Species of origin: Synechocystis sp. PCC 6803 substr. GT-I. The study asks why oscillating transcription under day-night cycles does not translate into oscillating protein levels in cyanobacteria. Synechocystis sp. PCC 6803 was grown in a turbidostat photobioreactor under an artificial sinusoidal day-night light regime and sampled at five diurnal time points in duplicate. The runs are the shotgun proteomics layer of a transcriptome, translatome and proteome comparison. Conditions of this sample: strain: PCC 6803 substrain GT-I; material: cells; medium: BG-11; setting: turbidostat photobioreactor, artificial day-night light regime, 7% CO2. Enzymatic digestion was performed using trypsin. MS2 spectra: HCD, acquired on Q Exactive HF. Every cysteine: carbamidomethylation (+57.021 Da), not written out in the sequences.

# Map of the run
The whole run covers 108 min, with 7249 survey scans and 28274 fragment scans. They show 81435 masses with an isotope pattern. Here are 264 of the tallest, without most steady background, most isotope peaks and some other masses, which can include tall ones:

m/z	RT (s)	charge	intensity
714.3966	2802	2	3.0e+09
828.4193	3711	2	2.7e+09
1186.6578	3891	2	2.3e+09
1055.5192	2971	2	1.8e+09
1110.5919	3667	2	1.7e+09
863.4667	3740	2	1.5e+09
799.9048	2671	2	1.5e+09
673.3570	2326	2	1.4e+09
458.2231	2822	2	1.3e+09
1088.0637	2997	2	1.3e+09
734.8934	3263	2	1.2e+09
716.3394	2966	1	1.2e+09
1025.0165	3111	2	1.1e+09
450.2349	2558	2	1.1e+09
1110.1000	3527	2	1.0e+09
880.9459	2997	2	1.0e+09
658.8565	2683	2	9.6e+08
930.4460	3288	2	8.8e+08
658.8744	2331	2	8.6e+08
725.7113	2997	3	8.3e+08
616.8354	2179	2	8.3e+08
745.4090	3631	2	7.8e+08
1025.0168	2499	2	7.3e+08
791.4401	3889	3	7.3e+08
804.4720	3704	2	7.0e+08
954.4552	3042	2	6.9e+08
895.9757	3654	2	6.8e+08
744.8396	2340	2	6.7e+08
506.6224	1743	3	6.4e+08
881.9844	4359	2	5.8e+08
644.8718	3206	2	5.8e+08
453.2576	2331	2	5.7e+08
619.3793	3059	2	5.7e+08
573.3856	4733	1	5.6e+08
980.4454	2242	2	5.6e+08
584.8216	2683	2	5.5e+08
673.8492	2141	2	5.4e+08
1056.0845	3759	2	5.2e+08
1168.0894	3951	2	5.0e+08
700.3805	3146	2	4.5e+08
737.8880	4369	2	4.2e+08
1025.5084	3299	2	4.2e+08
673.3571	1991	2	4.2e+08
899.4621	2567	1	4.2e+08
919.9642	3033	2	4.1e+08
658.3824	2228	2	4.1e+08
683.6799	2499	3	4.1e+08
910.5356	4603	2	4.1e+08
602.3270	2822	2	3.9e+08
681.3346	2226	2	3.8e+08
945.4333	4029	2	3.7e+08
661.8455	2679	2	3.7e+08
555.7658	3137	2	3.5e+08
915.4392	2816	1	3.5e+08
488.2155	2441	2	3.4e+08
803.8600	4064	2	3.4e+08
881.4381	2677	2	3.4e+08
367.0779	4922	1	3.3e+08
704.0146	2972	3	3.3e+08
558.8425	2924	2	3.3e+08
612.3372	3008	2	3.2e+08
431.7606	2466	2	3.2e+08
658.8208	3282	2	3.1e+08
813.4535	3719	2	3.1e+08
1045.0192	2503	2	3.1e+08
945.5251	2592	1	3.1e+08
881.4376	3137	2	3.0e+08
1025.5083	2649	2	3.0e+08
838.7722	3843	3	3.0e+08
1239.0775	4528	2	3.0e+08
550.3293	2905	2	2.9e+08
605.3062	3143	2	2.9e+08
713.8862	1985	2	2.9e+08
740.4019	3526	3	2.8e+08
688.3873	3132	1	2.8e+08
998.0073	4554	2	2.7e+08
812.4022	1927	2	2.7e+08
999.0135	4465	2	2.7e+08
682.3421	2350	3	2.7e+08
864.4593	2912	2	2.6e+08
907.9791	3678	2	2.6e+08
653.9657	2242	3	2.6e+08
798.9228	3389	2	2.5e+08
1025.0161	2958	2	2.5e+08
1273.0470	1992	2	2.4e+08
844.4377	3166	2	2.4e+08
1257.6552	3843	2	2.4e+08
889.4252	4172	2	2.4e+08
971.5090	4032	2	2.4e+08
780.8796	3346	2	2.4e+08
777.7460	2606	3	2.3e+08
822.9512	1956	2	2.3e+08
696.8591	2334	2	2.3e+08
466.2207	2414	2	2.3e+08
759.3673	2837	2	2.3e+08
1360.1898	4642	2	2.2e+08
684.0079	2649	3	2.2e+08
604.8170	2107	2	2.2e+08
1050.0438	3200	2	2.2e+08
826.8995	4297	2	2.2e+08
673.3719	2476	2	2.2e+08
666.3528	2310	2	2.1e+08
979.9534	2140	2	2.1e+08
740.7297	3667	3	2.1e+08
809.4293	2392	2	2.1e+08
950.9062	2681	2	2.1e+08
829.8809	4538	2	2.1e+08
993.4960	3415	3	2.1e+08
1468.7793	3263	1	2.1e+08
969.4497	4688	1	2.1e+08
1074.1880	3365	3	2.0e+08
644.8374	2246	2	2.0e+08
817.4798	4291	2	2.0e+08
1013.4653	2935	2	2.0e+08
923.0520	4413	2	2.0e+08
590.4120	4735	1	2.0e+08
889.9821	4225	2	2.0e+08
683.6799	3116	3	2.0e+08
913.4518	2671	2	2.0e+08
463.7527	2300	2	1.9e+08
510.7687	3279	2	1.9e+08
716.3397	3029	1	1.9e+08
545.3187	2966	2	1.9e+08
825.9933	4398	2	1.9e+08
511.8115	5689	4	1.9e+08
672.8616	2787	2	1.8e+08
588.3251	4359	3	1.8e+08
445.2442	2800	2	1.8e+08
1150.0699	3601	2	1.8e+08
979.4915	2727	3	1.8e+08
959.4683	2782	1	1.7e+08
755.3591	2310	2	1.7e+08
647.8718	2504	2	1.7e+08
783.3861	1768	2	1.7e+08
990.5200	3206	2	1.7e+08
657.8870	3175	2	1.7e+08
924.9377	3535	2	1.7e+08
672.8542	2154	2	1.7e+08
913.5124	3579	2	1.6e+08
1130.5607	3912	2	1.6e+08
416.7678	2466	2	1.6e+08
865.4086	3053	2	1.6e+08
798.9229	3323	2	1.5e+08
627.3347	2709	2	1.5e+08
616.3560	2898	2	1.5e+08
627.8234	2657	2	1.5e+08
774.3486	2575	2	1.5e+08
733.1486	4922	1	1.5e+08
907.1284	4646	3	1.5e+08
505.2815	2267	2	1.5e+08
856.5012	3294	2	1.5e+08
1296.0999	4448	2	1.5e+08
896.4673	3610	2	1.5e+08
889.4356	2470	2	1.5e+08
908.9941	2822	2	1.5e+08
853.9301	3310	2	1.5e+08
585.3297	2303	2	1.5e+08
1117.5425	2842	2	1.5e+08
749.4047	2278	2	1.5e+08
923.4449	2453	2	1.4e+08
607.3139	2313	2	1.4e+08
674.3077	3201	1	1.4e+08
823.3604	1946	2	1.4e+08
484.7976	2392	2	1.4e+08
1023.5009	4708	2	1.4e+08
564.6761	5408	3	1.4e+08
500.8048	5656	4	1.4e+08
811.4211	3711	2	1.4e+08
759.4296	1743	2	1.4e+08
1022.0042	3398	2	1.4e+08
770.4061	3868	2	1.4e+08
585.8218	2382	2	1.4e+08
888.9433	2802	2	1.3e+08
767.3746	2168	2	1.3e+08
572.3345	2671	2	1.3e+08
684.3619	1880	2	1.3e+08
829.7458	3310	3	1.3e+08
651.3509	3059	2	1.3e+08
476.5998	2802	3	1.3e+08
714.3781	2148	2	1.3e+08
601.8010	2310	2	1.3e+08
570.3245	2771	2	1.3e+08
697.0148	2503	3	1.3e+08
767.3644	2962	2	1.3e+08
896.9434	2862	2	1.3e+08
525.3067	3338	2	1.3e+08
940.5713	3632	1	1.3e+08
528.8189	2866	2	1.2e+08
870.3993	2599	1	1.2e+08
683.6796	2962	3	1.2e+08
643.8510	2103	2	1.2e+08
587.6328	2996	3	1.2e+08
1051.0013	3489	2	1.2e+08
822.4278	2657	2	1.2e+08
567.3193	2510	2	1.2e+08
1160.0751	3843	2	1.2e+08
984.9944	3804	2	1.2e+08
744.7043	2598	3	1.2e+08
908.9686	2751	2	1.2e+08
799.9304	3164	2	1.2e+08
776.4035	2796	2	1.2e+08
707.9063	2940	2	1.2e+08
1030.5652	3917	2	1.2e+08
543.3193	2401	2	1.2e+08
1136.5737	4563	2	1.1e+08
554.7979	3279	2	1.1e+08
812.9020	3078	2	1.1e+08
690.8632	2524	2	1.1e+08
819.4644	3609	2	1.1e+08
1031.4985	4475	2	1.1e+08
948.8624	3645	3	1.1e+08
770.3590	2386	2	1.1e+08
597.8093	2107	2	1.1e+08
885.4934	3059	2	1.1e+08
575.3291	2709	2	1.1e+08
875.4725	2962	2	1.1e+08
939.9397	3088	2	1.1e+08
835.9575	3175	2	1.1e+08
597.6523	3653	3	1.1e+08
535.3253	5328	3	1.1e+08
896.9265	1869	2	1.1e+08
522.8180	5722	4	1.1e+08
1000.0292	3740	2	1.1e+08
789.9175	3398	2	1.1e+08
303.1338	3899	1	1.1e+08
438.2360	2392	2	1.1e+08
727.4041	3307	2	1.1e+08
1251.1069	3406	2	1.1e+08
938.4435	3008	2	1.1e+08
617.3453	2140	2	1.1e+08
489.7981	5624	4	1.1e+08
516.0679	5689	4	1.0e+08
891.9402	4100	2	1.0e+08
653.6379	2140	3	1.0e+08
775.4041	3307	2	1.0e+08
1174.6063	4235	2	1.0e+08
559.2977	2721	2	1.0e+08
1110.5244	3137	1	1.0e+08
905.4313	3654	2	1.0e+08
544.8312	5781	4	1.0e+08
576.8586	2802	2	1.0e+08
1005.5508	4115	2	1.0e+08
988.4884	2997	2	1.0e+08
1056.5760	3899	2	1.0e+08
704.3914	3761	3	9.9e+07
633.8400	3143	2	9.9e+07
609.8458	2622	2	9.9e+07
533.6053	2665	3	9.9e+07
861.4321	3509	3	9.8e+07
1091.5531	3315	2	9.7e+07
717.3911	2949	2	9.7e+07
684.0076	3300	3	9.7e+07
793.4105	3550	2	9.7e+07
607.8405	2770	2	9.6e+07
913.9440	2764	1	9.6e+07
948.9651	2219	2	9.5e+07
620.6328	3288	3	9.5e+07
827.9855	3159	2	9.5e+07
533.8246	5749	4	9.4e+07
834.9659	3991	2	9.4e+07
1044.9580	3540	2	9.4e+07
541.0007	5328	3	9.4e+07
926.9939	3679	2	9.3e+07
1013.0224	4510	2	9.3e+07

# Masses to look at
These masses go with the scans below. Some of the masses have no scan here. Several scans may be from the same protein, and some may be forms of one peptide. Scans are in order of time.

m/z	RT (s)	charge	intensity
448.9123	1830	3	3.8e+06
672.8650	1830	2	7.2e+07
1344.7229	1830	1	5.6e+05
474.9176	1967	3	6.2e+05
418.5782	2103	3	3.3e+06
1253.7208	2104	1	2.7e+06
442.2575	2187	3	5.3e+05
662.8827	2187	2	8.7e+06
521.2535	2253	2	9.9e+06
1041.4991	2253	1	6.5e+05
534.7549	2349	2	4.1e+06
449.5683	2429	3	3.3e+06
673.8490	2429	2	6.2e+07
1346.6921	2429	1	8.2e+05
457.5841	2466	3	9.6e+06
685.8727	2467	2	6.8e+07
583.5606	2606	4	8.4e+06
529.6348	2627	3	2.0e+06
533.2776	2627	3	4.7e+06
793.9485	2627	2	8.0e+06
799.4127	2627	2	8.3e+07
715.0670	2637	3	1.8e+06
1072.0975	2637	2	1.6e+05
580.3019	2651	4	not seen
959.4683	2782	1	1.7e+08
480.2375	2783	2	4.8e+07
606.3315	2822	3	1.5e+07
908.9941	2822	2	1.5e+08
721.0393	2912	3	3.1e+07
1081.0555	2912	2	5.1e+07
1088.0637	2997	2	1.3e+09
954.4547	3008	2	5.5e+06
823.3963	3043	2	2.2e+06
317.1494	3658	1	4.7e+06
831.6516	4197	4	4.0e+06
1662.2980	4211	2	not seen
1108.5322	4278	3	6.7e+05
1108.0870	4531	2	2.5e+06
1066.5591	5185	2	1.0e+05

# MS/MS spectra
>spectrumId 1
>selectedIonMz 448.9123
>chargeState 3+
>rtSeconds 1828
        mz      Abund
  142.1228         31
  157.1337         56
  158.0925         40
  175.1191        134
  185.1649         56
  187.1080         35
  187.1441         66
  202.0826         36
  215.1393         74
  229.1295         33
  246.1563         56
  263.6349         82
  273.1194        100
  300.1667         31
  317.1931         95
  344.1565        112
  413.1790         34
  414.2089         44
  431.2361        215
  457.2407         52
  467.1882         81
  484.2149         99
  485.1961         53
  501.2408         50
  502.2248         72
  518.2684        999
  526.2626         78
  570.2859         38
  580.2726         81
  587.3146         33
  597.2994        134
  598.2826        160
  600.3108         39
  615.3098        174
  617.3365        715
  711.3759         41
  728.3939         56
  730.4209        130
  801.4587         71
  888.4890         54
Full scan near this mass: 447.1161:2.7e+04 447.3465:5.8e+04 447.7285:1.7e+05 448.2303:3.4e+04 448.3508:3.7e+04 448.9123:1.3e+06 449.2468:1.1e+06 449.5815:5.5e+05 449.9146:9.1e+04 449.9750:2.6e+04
ID: ITGNASAIVSNAAR (0.99)
Ions assigned: 158.0925 y1-NH3, 175.1191 y1, 187.1080 int(VS), 187.1441 a2, 202.0826 int(SN), 215.1393 b2, 229.1295 y2-NH3, 246.1563 y2, 273.1194 int(TGN), 300.1667 y3-NH3, 317.1931 y3, 344.1565 int(TGNA), 414.2089 y4-NH3, 431.2361 y4, 457.2407 b5, 501.2408 y5-NH3, 518.2684 y5, 526.2626 b6-H2O, 587.3146 a7, 597.2994 b7-H2O, 598.2826 b7-NH3, 600.3108 y6-NH3, 615.3098 b7, 617.3365 y6, 728.3939 b8, 730.4209 y7, 801.4587 y8, 888.4890 y9

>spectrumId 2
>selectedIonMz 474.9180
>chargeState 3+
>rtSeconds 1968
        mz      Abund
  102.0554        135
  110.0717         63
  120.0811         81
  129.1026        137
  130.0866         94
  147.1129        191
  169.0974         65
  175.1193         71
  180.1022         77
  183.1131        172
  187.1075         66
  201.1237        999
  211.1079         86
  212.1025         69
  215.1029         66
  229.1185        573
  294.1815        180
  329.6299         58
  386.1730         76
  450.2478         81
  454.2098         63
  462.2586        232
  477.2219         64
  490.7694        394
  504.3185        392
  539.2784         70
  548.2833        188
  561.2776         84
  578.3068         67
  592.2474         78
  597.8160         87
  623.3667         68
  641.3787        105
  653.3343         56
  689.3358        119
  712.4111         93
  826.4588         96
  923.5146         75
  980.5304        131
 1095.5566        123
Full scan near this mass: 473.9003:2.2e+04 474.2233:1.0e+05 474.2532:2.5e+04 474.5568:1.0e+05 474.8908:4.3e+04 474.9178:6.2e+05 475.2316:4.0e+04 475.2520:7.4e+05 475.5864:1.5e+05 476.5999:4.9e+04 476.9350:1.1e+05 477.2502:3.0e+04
ID: VEVN(deam)GPNAHPLFK (0.99)
Ions assigned: 102.0554 E immonium, 110.0717 H immonium, 120.0811 F immonium, 129.1026 y1-H2O, 130.0866 y1-NH3, 147.1129 y1, 187.1075 int(VN(deam)-CO), 201.1237 a2, 211.1079 b2-H2O, 212.1025 int(PN), 215.1029 int(VN(deam)), 229.1185 b2, 294.1815 y2, 462.2586 y8^2, 490.7694 y9^2, 504.3185 y4, 548.2833 y10^2, 597.8160 y11^2, 641.3787 y5, 653.3343 y12-H2O^2, 712.4111 y6, 826.4588 y7, 923.5146 y8, 980.5304 y9, 1095.5566 y10

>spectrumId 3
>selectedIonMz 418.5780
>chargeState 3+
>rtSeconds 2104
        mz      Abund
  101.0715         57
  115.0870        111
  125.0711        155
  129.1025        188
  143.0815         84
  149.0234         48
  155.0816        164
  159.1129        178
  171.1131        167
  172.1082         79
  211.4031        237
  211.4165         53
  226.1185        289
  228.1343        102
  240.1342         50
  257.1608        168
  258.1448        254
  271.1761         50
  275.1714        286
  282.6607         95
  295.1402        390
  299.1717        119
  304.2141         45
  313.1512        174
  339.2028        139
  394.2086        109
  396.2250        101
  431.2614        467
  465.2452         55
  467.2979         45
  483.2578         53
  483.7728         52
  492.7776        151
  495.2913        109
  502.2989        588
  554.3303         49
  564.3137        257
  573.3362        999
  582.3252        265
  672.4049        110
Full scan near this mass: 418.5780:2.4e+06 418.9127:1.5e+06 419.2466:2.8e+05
ID: LGVPGASVAAGVQK (0.99)
Ions assigned: 101.0715 Q immonium, 115.0870 int(AA-CO), 129.1025 y1-H2O, 143.0815 int(AA), 155.0816 int(PG), 171.1131 b2, 226.1185 int(PGA), 228.1343 int(VQ), 257.1608 y2-H2O, 258.1448 y2-NH3, 275.1714 y2, 299.1717 int(VAAG), 313.1512 int(PGAS), 431.2614 y4, 467.2979 a6, 483.2578 int(PGASVA), 483.7728 y11-H2O^2, 492.7776 y11^2, 495.2913 b6, 502.2989 y5, 554.3303 a7, 564.3137 b7-H2O, 573.3362 y6, 582.3252 b7, 672.4049 y7

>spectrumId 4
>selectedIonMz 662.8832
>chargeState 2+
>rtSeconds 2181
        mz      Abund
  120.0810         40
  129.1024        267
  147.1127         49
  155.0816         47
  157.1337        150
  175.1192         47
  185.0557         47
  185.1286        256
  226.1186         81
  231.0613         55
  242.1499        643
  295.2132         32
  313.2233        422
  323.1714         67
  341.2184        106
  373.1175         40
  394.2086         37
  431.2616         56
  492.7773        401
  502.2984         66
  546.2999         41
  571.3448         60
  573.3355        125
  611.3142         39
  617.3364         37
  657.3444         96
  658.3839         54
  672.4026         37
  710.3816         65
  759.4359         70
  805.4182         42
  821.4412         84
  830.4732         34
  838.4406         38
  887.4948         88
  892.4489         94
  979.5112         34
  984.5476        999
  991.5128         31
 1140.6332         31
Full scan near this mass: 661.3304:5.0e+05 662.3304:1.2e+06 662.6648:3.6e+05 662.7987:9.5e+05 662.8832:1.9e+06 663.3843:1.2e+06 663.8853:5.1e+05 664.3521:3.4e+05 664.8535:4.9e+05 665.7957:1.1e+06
Compared with scan 3, the neutral mass is about 71.04 Da heavier. Shared peaks include scan 3's y4, y5, y6, y7 and y11^2. Shifted by that mass: that scan's b2 to 242.1499 (b3 here).
ID: ALGVPGASVAAGVQK (0.99)
Ions assigned: 129.1024 y1-H2O, 147.1127 y1, 155.0816 int(PG), 157.1337 a2, 185.1286 b2, 226.1186 int(PGA), 242.1499 b3, 313.2233 a4, 341.2184 b4, 431.2616 y4, 492.7773 y11^2, 502.2984 y5, 573.3355 y6, 672.4026 y7, 759.4359 y8, 830.4732 y9, 887.4948 y10, 984.5476 y11, 1140.6332 y13

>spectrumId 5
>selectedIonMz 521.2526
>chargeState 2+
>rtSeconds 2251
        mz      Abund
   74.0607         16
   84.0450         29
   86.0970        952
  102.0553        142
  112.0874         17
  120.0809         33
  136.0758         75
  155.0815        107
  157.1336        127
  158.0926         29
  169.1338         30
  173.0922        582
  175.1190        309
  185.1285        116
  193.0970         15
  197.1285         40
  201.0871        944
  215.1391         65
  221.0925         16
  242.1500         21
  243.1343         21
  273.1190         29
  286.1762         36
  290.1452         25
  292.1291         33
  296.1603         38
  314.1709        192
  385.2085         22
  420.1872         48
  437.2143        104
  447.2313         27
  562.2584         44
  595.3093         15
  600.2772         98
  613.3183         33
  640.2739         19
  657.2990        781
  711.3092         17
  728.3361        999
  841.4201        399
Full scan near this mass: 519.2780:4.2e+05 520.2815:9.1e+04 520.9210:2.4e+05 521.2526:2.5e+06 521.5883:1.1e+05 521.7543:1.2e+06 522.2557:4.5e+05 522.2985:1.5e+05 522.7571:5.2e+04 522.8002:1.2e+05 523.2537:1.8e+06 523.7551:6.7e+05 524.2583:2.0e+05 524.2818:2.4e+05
ID: AEIAGYFDR (0.99)
Ions assigned: 84.0450 E-H2O immonium, 86.0970 L/I immonium, 102.0553 E immonium, 112.0874 R-NH3 immonium, 120.0809 F immonium, 136.0758 Y immonium, 157.1336 int(IA-CO), 158.0926 y1-NH3, 173.0922 a2, 175.1190 y1, 185.1285 int(IA), 193.0970 int(GY-CO), 201.0871 b2, 215.1391 int(EI-CO), 221.0925 int(GY), 242.1500 int(IAG), 243.1343 int(EI), 273.1190 y2-NH3, 286.1762 a3, 290.1452 y2, 292.1291 y4-NH3^2, 296.1603 b3-H2O, 314.1709 b3, 385.2085 b4, 420.1872 y3-NH3, 437.2143 y3, 600.2772 y4, 640.2739 y5-NH3, 657.2990 y5, 711.3092 y6-NH3, 728.3361 y6, 841.4201 y7

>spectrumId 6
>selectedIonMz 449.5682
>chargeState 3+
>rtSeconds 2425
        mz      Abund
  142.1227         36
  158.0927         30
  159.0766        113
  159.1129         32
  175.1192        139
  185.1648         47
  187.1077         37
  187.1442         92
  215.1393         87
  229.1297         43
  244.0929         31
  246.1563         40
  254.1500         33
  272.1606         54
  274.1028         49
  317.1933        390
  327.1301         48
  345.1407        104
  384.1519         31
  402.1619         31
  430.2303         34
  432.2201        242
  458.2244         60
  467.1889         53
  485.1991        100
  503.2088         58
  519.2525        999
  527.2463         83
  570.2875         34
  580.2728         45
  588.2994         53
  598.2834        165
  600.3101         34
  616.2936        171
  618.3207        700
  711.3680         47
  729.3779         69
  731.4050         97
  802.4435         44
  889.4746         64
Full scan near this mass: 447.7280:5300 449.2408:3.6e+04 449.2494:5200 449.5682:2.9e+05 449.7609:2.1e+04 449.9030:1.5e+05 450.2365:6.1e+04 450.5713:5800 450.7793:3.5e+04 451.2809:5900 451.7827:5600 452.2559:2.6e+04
Against scan 1, the neutral mass is about 1.97 Da heavier. The peaks in common include that scan's b2, y1, y2 and y3.
ID: ITGN(deam)ASAIVSN(deam)AAR (0.95)
Ions assigned: 158.0927 y1-NH3, 159.0766 int(TG), 159.1129 int(VS-CO), 175.1192 y1, 187.1077 int(VS), 187.1442 a2, 215.1393 b2, 229.1297 y2-NH3, 244.0929 int(GN(deam)A), 246.1563 y2, 254.1500 b3-H2O, 272.1606 b3, 274.1028 int(TGN(deam)), 317.1933 y3, 345.1407 int(TGN(deam)A), 430.2303 a5, 432.2201 y4, 458.2244 b5, 519.2525 y5, 527.2463 b6-H2O, 588.2994 a7, 598.2834 b7-H2O, 600.3101 y6-H2O, 616.2936 b7, 618.3207 y6, 711.3680 b8-H2O, 729.3779 b8, 731.4050 y7, 802.4435 y8, 889.4746 y9

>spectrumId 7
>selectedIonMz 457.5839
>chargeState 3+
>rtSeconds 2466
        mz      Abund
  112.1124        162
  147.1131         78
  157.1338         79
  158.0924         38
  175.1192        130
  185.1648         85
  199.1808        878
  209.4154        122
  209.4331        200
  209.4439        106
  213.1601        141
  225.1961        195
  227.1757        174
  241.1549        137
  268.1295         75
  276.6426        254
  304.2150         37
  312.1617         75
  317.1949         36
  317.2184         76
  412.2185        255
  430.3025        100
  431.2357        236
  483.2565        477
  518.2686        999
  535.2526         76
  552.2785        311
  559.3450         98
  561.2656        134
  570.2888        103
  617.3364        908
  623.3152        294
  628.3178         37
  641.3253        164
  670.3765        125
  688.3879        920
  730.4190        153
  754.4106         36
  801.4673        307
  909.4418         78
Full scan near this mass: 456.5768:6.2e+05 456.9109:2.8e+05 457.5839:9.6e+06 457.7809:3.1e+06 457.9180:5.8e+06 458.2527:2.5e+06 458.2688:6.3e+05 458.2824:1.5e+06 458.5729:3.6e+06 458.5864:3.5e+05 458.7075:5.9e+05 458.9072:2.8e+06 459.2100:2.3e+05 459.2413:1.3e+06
Compared with scan 1, this peptide measures about 26.01 Da heavier. Shared peaks include that scan's y1, y3, y4, y5, y6 and y7. Shifted by that mass: that scan's b2 to 241.1549, b5 to 483.2565, b7 to 641.3253, b8 to 754.4106.
ID: (+26)-ITGNASAIVSNAAR (0.90)
Ions assigned: 112.1124 a1, 158.0924 y1-NH3, 175.1192 y1, 213.1601 a2, 241.1549 b2, 317.1949 y3, 412.2185 b4, 431.2357 y4, 483.2565 b5, 518.2686 y5, 552.2785 b6-H2O, 570.2888 b6, 617.3364 y6, 623.3152 b7-H2O, 641.3253 b7, 730.4190 y7, 754.4106 b8

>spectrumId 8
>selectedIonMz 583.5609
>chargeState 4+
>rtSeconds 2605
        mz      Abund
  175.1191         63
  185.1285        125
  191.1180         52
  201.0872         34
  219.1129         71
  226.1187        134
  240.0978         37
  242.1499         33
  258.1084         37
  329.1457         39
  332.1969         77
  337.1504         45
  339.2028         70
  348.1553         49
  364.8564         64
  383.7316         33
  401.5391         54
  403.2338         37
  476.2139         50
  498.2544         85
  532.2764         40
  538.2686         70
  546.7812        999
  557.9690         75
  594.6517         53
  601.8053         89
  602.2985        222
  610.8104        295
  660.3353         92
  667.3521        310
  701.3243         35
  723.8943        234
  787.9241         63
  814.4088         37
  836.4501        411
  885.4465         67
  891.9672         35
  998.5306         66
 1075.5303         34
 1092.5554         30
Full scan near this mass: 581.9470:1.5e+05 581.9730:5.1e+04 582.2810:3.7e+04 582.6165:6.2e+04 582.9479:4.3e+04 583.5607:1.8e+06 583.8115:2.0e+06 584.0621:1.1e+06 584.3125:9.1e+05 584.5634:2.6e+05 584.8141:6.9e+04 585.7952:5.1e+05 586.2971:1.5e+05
ID: ALFAEQPQLIQPGGNAYTSR(me)R (0.75) / other (0.25)
Ions assigned: 175.1191 y1, 185.1285 b2, 191.1180 int(FA-CO), 201.0872 int(AE), 219.1129 int(FA), 226.1187 int(QP), 240.0978 int(EQ-H2O), 242.1499 int(QL), 258.1084 int(EQ), 329.1457 int(AEQ), 332.1969 b3, 339.2028 int(PQL), 348.1553 int(FAE), 364.8564 y10^3, 403.2338 b4, 476.2139 int(FAEQ), 498.2544 y9^2, 532.2764 b5, 538.2686 y10-NH3^2, 546.7812 y10^2, 557.9690 y15^3, 601.8053 y11-H2O^2, 602.2985 y11-NH3^2, 610.8104 y11^2, 660.3353 b6, 667.3521 y12^2, 723.8943 y13^2, 787.9241 y14^2, 836.4501 y15^2, 885.4465 b8, 891.9672 y16-NH3^2, 998.5306 b9, 1075.5303 y10-NH3, 1092.5554 y10

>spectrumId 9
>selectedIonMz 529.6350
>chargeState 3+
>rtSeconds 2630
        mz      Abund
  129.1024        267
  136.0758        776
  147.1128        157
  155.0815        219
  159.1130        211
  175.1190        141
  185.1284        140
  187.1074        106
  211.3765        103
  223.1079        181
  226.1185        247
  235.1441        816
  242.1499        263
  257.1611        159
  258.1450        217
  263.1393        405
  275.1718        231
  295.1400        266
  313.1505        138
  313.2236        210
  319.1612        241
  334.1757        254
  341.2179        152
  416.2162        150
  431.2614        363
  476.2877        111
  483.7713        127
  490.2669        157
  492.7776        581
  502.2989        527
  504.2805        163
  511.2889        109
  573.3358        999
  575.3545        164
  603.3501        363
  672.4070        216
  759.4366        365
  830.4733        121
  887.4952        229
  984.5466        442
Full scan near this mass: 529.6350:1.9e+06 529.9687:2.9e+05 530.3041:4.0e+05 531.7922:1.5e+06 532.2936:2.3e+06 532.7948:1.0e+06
Relative to scan 4, the neutral mass is about 262.13 Da heavier. The peaks in common include that scan's y5, y6, y7, y8, y9, y10, y11 and y11^2. Shifted by that mass: that scan's b3 to 504.2805 (b5 here), b4 to 603.3501 (b6 here).
ID: YVALGVPGASVAAGVQK (0.99)
Ions assigned: 129.1024 y1-H2O, 136.0758 Y immonium, 147.1128 y1, 155.0815 int(PG), 159.1130 int(SV-CO), 185.1284 int(AL), 187.1074 int(SV), 226.1185 int(PGA), 235.1441 a2, 242.1499 int(ALG), 257.1611 y2-H2O, 258.1450 y2-NH3, 263.1393 b2, 275.1718 y2, 313.1505 int(PGAS), 334.1757 b3, 341.2179 int(VALG), 431.2614 y4, 476.2877 a5, 483.7713 y11-H2O^2, 492.7776 y11^2, 502.2989 y5, 504.2805 b5, 573.3358 y6, 575.3545 a6, 603.3501 b6, 672.4070 y7, 759.4366 y8, 830.4733 y9, 887.4952 y10, 984.5466 y11

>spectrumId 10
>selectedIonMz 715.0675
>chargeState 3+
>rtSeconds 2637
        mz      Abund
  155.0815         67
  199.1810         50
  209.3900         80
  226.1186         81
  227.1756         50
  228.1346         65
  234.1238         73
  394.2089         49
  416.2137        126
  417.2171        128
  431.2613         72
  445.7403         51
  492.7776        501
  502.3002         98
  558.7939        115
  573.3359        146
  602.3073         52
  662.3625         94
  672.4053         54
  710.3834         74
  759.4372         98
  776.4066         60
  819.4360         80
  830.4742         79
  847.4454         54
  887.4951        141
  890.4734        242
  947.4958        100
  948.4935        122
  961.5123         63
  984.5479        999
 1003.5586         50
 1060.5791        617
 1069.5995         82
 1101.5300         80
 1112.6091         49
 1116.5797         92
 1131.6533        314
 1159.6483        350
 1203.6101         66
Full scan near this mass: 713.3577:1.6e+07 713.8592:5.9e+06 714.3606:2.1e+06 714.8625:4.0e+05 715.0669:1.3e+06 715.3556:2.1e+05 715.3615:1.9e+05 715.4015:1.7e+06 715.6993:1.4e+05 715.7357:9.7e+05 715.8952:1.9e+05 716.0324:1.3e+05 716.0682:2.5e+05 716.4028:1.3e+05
Relative to scan 9, the neutral mass is about 556.30 Da heavier. The peaks in common include scan 9's y5, y6, y7, y8, y9, y10, y11 and y11^2. Shifted by that mass: scan 9's b2 to 819.4360 (b7 here), b3 to 890.4734 (b8 here), b5 to 1060.5791 (b10 here), b6 to 1159.6483 (b11 here).
ID: GLRETYVALGVPGASVAAGVQK (0.99)
Ions assigned: 155.0815 int(PG), 226.1186 int(PGA), 228.1346 int(VQ), 431.2613 y4, 445.7403 b8^2, 492.7776 y11^2, 502.3002 y5, 573.3359 y6, 672.4053 y7, 759.4372 y8, 819.4360 b7, 830.4742 y9, 887.4951 y10, 890.4734 b8, 984.5479 y11, 1003.5586 b9, 1060.5791 b10, 1131.6533 a11, 1159.6483 b11

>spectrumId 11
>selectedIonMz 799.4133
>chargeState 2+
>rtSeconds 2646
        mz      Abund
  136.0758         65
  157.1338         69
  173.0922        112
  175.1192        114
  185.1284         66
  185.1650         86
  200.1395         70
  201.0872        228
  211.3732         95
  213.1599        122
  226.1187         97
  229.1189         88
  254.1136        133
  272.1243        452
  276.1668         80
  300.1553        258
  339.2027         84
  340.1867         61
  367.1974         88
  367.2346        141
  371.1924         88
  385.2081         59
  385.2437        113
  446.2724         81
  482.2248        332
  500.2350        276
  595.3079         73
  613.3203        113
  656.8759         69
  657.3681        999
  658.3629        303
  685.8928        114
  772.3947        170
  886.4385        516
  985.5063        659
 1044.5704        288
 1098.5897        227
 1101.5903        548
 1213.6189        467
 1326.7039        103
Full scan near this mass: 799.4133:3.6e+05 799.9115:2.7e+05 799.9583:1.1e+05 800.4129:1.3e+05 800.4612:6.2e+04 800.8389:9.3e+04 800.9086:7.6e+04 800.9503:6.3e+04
ID: EAALDIVNDPNGITR (0.99)
Ions assigned: 157.1338 int(AL-CO), 173.0922 a2, 175.1192 y1, 185.1284 int(AL), 185.1650 int(IV-CO), 201.0872 b2, 213.1599 int(IV), 229.1189 int(LD), 254.1136 b3-H2O, 272.1243 b3, 276.1668 y2, 300.1553 int(ALD), 367.1974 b4-H2O, 371.1924 int(AALD), 385.2081 b4, 446.2724 y4, 482.2248 b5-H2O, 500.2350 b5, 595.3079 b6-H2O, 613.3203 b6, 657.3681 y6, 772.3947 y7, 886.4385 y8, 985.5063 y9, 1098.5897 y10, 1213.6189 y11, 1326.7039 y12

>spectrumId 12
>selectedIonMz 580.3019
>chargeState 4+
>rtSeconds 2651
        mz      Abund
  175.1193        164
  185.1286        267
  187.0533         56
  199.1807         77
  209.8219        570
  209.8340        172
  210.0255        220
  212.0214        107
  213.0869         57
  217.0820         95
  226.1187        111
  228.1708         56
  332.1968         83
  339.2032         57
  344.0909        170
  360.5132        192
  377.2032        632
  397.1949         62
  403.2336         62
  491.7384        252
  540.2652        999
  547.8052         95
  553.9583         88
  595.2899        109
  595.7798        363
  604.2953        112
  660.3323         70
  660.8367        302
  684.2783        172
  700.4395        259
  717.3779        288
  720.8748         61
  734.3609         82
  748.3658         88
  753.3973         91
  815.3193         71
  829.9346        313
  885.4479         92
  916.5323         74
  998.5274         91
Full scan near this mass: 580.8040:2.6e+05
ID: ALFAEQPQLIQPGGN(deam)AYTSRR (0.98)
Ions assigned: 175.1193 y1, 185.1286 b2, 226.1187 int(QP), 332.1968 b3, 339.2032 int(PQL), 360.5132 y10^3, 377.2032 y6^2, 403.2336 b4, 491.7384 y9^2, 540.2652 y10^2, 595.2899 y11-H2O^2, 595.7798 y11-NH3^2, 604.2953 y11^2, 660.3323 b6, 660.8367 y12^2, 717.3779 y13^2, 753.3973 y6, 829.9346 y15^2, 885.4479 b8, 998.5274 b9

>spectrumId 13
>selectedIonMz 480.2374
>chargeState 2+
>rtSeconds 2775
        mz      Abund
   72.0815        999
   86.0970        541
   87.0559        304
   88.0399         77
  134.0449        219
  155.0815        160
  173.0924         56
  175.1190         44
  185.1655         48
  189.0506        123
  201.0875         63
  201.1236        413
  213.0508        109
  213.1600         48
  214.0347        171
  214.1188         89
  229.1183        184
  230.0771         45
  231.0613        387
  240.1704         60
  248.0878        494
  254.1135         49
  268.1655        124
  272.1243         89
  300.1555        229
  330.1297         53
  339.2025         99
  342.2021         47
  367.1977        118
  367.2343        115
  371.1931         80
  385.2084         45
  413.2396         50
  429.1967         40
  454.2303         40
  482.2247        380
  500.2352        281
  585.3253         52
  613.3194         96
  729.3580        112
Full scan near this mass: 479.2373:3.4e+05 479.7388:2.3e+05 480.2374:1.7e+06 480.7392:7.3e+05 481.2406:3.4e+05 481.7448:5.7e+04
Against scan 11, the neutral mass is about 638.35 Da lighter. The peaks in common include scan 11's b2, b3, b4, b5 and b6. Moved by the same mass: scan 11's y7 to 134.0449 (y1 here), y8 to 248.0878 (y2 here).
ID: EAALDIVND (0.99)
Ions assigned: 72.0815 V immonium, 86.0970 L/I immonium, 87.0559 N immonium, 88.0399 D immonium, 134.0449 y1, 173.0924 a2, 185.1655 int(IV-CO), 201.0875 b2, 201.1236 int(LD-CO), 213.1600 int(IV), 214.1188 int(VN), 229.1183 int(LD), 230.0771 y2-H2O, 231.0613 y2-NH3, 248.0878 y2, 254.1135 b3-H2O, 272.1243 b3, 300.1555 int(ALD), 330.1297 y3-NH3, 342.2021 int(LDI), 367.1977 b4-H2O, 371.1931 int(AALD), 385.2084 b4, 413.2396 int(ALDI), 482.2247 b5-H2O, 500.2352 b5, 585.3253 a6, 613.3194 b6

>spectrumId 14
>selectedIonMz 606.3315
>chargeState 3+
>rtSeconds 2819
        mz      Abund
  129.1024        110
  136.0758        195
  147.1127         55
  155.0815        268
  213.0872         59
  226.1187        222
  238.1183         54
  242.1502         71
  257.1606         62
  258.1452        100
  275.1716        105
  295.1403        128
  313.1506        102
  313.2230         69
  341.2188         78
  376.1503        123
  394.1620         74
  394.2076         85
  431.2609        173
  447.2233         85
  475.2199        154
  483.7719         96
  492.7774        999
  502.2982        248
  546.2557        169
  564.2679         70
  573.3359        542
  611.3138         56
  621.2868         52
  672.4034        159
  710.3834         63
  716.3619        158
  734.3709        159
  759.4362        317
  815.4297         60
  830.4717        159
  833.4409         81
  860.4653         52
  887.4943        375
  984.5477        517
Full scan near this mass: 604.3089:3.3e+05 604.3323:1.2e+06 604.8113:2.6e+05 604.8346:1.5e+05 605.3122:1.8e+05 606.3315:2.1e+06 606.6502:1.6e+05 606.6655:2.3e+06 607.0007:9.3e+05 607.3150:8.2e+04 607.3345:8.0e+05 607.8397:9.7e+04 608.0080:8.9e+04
Compared with scan 9, the neutral mass is about 230.09 Da heavier. Shared peaks include scan 9's y5, y6, y7, y8, y9, y10, y11 and y11^2. Shifted by that mass: that scan's b3 to 564.2679 (b5 here), b5 to 734.3709 (b7 here), b6 to 833.4409 (b8 here).
ID: ETYVALGVPGASVAAGVQK (0.99)
Ions assigned: 129.1024 y1-H2O, 136.0758 Y immonium, 147.1127 y1, 155.0815 int(PG), 213.0872 b2-H2O, 226.1187 int(PGA), 242.1502 int(ALG), 257.1606 y2-H2O, 258.1452 y2-NH3, 275.1716 y2, 313.1506 int(PGAS), 341.2188 int(VALG), 376.1503 b3-H2O, 394.1620 b3, 431.2609 y4, 475.2199 b4-H2O, 483.7719 y11-H2O^2, 492.7774 y11^2, 502.2982 y5, 546.2557 b5-H2O, 564.2679 b5, 573.3359 y6, 672.4034 y7, 716.3619 b7-H2O, 734.3709 b7, 759.4362 y8, 815.4297 b8-H2O, 830.4717 y9, 833.4409 b8, 887.4943 y10, 984.5477 y11

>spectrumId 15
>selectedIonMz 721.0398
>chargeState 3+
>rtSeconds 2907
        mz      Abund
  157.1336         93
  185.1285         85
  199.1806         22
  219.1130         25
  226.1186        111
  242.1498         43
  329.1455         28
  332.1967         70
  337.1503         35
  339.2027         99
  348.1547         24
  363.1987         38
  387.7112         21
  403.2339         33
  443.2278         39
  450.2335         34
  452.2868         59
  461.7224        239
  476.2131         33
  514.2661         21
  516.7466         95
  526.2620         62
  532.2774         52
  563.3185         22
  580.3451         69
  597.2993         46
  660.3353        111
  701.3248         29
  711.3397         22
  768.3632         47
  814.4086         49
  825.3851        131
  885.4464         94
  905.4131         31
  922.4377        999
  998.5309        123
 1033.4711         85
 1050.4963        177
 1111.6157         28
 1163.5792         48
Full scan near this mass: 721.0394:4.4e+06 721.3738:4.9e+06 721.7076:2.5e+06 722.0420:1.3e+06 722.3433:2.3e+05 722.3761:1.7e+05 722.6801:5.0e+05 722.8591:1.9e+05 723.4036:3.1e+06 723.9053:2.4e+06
Compared with scan 12, this peptide measures about 157.08 Da lighter. The peaks in common include scan 12's b2, b3, b4, b6, b8 and b9. Moved by the same mass, divided by the ion's charge: that scan's y10^2 to 461.7224 (y9^2 here).
ID: ALFAEQPQLIQPGGNAYTSR (0.99)
Ions assigned: 157.1336 a2, 185.1285 b2, 219.1130 int(FA), 226.1186 int(QP), 242.1498 int(QL), 329.1455 int(AEQ), 332.1967 b3, 339.2027 int(PQL), 348.1547 int(FAE), 363.1987 y3, 403.2339 b4, 452.2868 int(PQLI), 461.7224 y9^2, 476.2131 int(FAEQ), 514.2661 b5-H2O, 516.7466 y10-H2O^2, 526.2620 y4, 532.2774 b5, 580.3451 int(PQLIQ), 597.2993 y5, 660.3353 b6, 711.3397 y6, 768.3632 y7, 825.3851 y8, 885.4464 b8, 905.4131 y9-NH3, 922.4377 y9, 998.5309 b9, 1033.4711 y10-NH3, 1050.4963 y10, 1111.6157 b10, 1163.5792 y11

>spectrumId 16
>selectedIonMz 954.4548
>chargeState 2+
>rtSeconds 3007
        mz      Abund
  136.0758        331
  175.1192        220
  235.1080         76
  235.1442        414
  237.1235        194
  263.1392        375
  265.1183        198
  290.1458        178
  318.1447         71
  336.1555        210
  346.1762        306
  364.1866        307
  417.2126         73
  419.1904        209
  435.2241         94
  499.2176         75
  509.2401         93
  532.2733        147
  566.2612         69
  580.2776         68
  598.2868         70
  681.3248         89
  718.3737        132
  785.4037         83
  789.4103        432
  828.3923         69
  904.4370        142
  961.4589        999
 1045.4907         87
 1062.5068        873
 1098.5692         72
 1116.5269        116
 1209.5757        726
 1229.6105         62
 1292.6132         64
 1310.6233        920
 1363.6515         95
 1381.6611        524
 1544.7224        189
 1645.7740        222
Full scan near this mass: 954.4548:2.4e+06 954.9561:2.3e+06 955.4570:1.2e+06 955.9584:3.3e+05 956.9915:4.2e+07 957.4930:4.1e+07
ID: YVTYATFTGDASVLEDR (0.99)
Ions assigned: 136.0758 Y immonium, 175.1192 y1, 235.1080 int(YA), 235.1442 a2, 237.1235 int(TY-CO), 263.1392 b2, 265.1183 int(TY), 290.1458 y2, 318.1447 int(TYA-H2O), 336.1555 int(TYA), 346.1762 b3-H2O, 364.1866 b3, 419.1904 y3, 435.2241 int(VTYA), 509.2401 b4-H2O, 532.2733 y4, 580.2776 b5-H2O, 598.2868 b5, 681.3248 b6-H2O, 718.3737 y6, 789.4103 y7, 828.3923 b7-H2O, 904.4370 y8, 961.4589 y9, 1062.5068 y10, 1209.5757 y11, 1292.6132 y12-H2O, 1310.6233 y12, 1363.6515 y13-H2O, 1381.6611 y13, 1544.7224 y14, 1645.7740 y15

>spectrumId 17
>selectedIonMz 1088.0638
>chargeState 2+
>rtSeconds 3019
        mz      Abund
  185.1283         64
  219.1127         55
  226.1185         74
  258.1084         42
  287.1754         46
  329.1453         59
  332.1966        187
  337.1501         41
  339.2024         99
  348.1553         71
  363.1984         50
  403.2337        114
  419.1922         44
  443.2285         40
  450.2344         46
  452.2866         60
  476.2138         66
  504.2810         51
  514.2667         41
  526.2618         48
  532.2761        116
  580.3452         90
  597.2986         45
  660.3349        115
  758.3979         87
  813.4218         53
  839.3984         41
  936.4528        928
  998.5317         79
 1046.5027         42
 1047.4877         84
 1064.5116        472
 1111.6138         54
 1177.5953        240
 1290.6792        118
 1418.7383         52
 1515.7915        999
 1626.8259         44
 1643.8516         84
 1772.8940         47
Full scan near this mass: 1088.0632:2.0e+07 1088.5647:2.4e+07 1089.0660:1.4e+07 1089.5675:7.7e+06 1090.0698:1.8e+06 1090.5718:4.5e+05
ID: no confident match

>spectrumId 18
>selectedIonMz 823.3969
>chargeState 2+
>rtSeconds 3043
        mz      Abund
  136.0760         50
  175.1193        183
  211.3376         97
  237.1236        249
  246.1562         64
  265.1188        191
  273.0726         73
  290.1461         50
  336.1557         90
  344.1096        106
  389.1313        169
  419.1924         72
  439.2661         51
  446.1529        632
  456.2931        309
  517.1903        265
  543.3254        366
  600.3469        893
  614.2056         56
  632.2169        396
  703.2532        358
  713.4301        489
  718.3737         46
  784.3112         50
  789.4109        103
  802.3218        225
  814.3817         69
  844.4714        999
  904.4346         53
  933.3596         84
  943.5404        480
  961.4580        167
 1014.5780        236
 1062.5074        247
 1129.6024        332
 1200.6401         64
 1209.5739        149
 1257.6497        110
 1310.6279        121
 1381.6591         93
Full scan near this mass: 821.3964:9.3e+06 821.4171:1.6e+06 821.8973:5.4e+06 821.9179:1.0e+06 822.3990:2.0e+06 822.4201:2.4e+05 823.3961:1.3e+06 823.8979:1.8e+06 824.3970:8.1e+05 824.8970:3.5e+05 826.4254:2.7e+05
Compared with scan 16, the neutral mass is about 262.12 Da lighter. The peaks in common include scan 16's y6, y7, y8, y9, y10, y11, y12 and y13.
ID: TYATFTGDASVLEDR (0.90)
Ions assigned: 136.0760 Y immonium, 175.1193 y1, 237.1236 a2, 265.1188 b2, 290.1461 y2, 336.1557 b3, 419.1924 y3, 718.3737 y6, 789.4109 y7, 814.3817 precursor-H2O^2, 904.4346 y8, 961.4580 y9, 1062.5074 y10, 1209.5739 y11, 1310.6279 y12, 1381.6591 y13

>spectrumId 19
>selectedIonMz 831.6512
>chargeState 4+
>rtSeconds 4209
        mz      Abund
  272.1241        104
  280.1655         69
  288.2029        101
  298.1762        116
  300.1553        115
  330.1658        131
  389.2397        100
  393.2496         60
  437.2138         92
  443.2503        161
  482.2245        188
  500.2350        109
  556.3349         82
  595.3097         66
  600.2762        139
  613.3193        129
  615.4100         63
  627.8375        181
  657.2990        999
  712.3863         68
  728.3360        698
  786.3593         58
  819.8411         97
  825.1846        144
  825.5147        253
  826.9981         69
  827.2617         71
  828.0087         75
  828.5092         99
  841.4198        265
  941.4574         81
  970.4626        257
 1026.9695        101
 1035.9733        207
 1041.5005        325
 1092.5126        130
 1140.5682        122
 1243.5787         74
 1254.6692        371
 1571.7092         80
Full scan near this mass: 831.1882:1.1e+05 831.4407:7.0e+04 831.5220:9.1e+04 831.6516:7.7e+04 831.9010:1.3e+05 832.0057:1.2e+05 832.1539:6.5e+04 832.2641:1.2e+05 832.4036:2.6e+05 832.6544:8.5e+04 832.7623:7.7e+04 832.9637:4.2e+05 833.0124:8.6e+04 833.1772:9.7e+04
Compared with scan 11, the neutral mass is about 1725.76 Da heavier. Shared peaks include scan 11's b3, b5 and b6.
ID: EAALDIVNDPN(deam)GITRGDCSAIVAEIAGYFDR (0.75) / other (0.25)
Ions assigned: 272.1241 b3, 300.1553 int(ALD), 437.2138 y3, 482.2245 b5-H2O, 500.2350 b5, 595.3097 b6-H2O, 600.2762 y4, 613.3193 b6, 657.2990 y5, 712.3863 b7, 728.3360 y6, 841.4198 y7, 941.4574 b9, 970.4626 y8, 1026.9695 b20-H2O^2, 1035.9733 b20^2, 1041.5005 y9, 1092.5126 b21^2, 1140.5682 y10

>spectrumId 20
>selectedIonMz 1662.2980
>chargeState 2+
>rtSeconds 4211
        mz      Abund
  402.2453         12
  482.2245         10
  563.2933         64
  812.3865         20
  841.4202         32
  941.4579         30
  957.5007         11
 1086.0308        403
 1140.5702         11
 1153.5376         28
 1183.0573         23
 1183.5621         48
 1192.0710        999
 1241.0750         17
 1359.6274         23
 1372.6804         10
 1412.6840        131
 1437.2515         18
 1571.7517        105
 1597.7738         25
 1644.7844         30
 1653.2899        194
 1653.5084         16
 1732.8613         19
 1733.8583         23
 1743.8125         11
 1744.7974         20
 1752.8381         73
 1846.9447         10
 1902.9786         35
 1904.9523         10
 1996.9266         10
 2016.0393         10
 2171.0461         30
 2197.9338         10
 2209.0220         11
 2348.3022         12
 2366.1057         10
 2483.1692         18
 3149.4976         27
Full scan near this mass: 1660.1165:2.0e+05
ID: EAALDIVNDPN(deam)GITRGDCSAIVAEIAGYFDR (0.90)
Ions assigned: 482.2245 b5-H2O, 841.4202 y7, 941.4579 b9, 1086.0308 y20^2, 1140.5702 y10, 1153.5376 b11, 1183.0573 y22-H2O^2, 1183.5621 y22-NH3^2, 1192.0710 y22^2, 1241.0750 y23-NH3^2, 1412.6840 y26^2, 1571.7517 y14, 1597.7738 y30^2, 1653.2899 precursor-H2O^2, 1743.8125 y16, 1752.8381 b17, 2171.0461 y20, 2366.1057 y22-NH3, 2483.1692 b24, 3149.4976 b30

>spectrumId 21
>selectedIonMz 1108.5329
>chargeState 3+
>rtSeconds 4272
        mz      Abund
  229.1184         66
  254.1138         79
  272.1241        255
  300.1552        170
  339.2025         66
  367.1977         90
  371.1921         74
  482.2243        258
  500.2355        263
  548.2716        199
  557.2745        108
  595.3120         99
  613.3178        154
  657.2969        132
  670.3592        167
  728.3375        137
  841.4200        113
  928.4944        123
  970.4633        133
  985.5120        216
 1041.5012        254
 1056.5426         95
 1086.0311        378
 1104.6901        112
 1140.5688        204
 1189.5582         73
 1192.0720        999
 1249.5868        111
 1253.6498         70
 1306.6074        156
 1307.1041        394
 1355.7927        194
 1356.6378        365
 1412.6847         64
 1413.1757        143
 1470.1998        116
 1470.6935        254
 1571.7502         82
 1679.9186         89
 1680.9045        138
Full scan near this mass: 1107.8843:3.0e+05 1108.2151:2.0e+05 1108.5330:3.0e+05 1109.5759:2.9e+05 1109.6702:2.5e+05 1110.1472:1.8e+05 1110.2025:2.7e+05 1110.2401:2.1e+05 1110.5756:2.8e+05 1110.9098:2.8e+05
The same neutral mass as scan 20, at another charge. Shared peaks include that scan's y7, y10, y14, y20^2, y22^2 and y26^2.
ID: EAALDIVNDPN(deam)GITRGDCSAIVAEIAGYFDR (0.98)
Ions assigned: 229.1184 int(LD), 254.1138 b3-H2O, 272.1241 b3, 300.1552 int(ALD), 367.1977 b4-H2O, 371.1921 int(AALD), 482.2243 b5-H2O, 500.2355 b5, 595.3120 b6-H2O, 613.3178 b6, 657.2969 y5, 728.3375 y6, 841.4200 y7, 970.4633 y8, 1041.5012 y9, 1086.0311 y20^2, 1140.5688 y10, 1192.0720 y22^2, 1249.5868 y23^2, 1253.6498 y11, 1306.6074 y24^2, 1307.1041 y24^2 13C, 1412.6847 y26^2, 1413.1757 y26^2 13C, 1470.1998 y27^2, 1470.6935 y27^2 13C, 1571.7502 y14

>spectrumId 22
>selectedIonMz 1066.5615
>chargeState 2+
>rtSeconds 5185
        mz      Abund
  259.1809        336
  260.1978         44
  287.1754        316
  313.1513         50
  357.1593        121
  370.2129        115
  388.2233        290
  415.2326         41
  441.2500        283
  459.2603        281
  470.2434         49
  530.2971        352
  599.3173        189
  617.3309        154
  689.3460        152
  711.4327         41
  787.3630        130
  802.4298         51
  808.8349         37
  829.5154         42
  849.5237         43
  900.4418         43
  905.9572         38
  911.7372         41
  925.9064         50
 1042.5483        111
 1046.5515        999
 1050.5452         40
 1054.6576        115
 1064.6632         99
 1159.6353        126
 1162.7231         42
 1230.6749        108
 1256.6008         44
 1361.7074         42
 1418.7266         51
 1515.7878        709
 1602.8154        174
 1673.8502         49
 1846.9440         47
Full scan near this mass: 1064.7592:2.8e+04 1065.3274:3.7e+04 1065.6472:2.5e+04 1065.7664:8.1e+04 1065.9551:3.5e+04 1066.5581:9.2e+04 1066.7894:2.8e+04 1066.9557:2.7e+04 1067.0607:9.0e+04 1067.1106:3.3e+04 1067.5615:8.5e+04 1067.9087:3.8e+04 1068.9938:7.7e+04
ID: (+26)-FLTAASPGMAIPFLGGAEDIK (0.85) / other (0.15)
Ions assigned: 259.1809 a2, 260.1978 y2, 287.1754 b2, 313.1513 int(ASPG), 357.1593 int(PGMA), 370.2129 b3-H2O, 388.2233 b3, 415.2326 int(PFLG), 441.2500 b4-H2O, 459.2603 b4, 470.2434 int(PGMAI), 530.2971 b5, 599.3173 b6-H2O, 617.3309 b6, 689.3460 y7, 802.4298 y8, 1046.5515 y10, 1159.6353 y11, 1230.6749 y12, 1361.7074 y13, 1418.7266 y14, 1515.7878 y15, 1602.8154 y16, 1673.8502 y17

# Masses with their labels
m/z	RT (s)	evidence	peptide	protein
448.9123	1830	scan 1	ITGNASAIVSNAAR	cpcB
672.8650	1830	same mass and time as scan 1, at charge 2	ITGNASAIVSNAAR	cpcB
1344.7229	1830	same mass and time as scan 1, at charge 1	ITGNASAIVSNAAR	cpcB
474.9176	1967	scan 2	VEVN(deam)GPNAHPLFK	gpx1
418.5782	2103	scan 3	LGVPGASVAAGVQK	cpcB
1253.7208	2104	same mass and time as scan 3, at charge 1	LGVPGASVAAGVQK	cpcB
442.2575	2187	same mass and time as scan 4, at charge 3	ALGVPGASVAAGVQK	cpcB
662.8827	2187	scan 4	ALGVPGASVAAGVQK	cpcB
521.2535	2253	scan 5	AEIAGYFDR	cpcB
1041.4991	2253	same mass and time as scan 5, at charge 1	AEIAGYFDR	cpcB
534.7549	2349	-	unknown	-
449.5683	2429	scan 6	ITGN(deam)ASAIVSN(deam)AAR	cpcB
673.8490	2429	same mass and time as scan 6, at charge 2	ITGN(deam)ASAIVSN(deam)AAR	cpcB
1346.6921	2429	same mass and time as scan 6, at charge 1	ITGN(deam)ASAIVSN(deam)AAR	cpcB
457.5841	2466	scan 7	(+26)-ITGNASAIVSNAAR	cpcB
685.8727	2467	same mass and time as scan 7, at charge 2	(+26)-ITGNASAIVSNAAR	cpcB
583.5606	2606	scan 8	ALFAEQPQLIQPGGNAYTSR(me)R (uncertain)	cpcB, if the peptide is right
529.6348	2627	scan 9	YVALGVPGASVAAGVQK	cpcB
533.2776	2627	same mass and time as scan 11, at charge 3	EAALDIVNDPNGITR	cpcB
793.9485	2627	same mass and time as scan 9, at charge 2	YVALGVPGASVAAGVQK	cpcB
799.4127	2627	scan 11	EAALDIVNDPNGITR	cpcB
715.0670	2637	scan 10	GLRETYVALGVPGASVAAGVQK	cpcB
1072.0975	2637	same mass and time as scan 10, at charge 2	GLRETYVALGVPGASVAAGVQK	cpcB
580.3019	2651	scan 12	ALFAEQPQLIQPGGN(deam)AYTSRR	cpcB
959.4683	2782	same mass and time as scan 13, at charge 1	EAALDIVND	cpcB
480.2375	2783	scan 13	EAALDIVND	cpcB
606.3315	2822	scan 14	ETYVALGVPGASVAAGVQK	cpcB
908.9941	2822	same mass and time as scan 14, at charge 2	ETYVALGVPGASVAAGVQK	cpcB
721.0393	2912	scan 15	ALFAEQPQLIQPGGNAYTSR	cpcB
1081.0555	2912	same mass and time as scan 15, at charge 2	ALFAEQPQLIQPGGNAYTSR	cpcB
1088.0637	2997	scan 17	unknown	-
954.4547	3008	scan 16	YVTYATFTGDASVLEDR	cpcB
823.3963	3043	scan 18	TYATFTGDASVLEDR	cpcB
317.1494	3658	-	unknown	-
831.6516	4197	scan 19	EAALDIVNDPN(deam)GITRGDCSAIVAEIAGYFDR (uncertain)	cpcB, if the peptide is right
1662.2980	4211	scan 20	EAALDIVNDPN(deam)GITRGDCSAIVAEIAGYFDR	cpcB
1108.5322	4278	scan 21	EAALDIVNDPN(deam)GITRGDCSAIVAEIAGYFDR	cpcB
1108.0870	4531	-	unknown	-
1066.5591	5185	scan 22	(+26)-FLTAASPGMAIPFLGGAEDIK	gpx1

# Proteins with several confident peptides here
- Scans 1, 3, 4, 5, 6, 7, 9, 10, 11, 12, 13, 14, 15, 16, 18, 20 and 21: 14 peptides of C-phycocyanin beta subunit (cpcB, Q54714). These scans cover residues 44-78, 92-108, 112-133 and 136-166 of its 172 residues. Scans 8 and 19 may belong here too.
- Scans 2 and 22: 2 peptides of Hydroperoxy fatty acid reductase gpx1 (gpx1, P74250). These scans cover residues 101-134 of its 169 residues.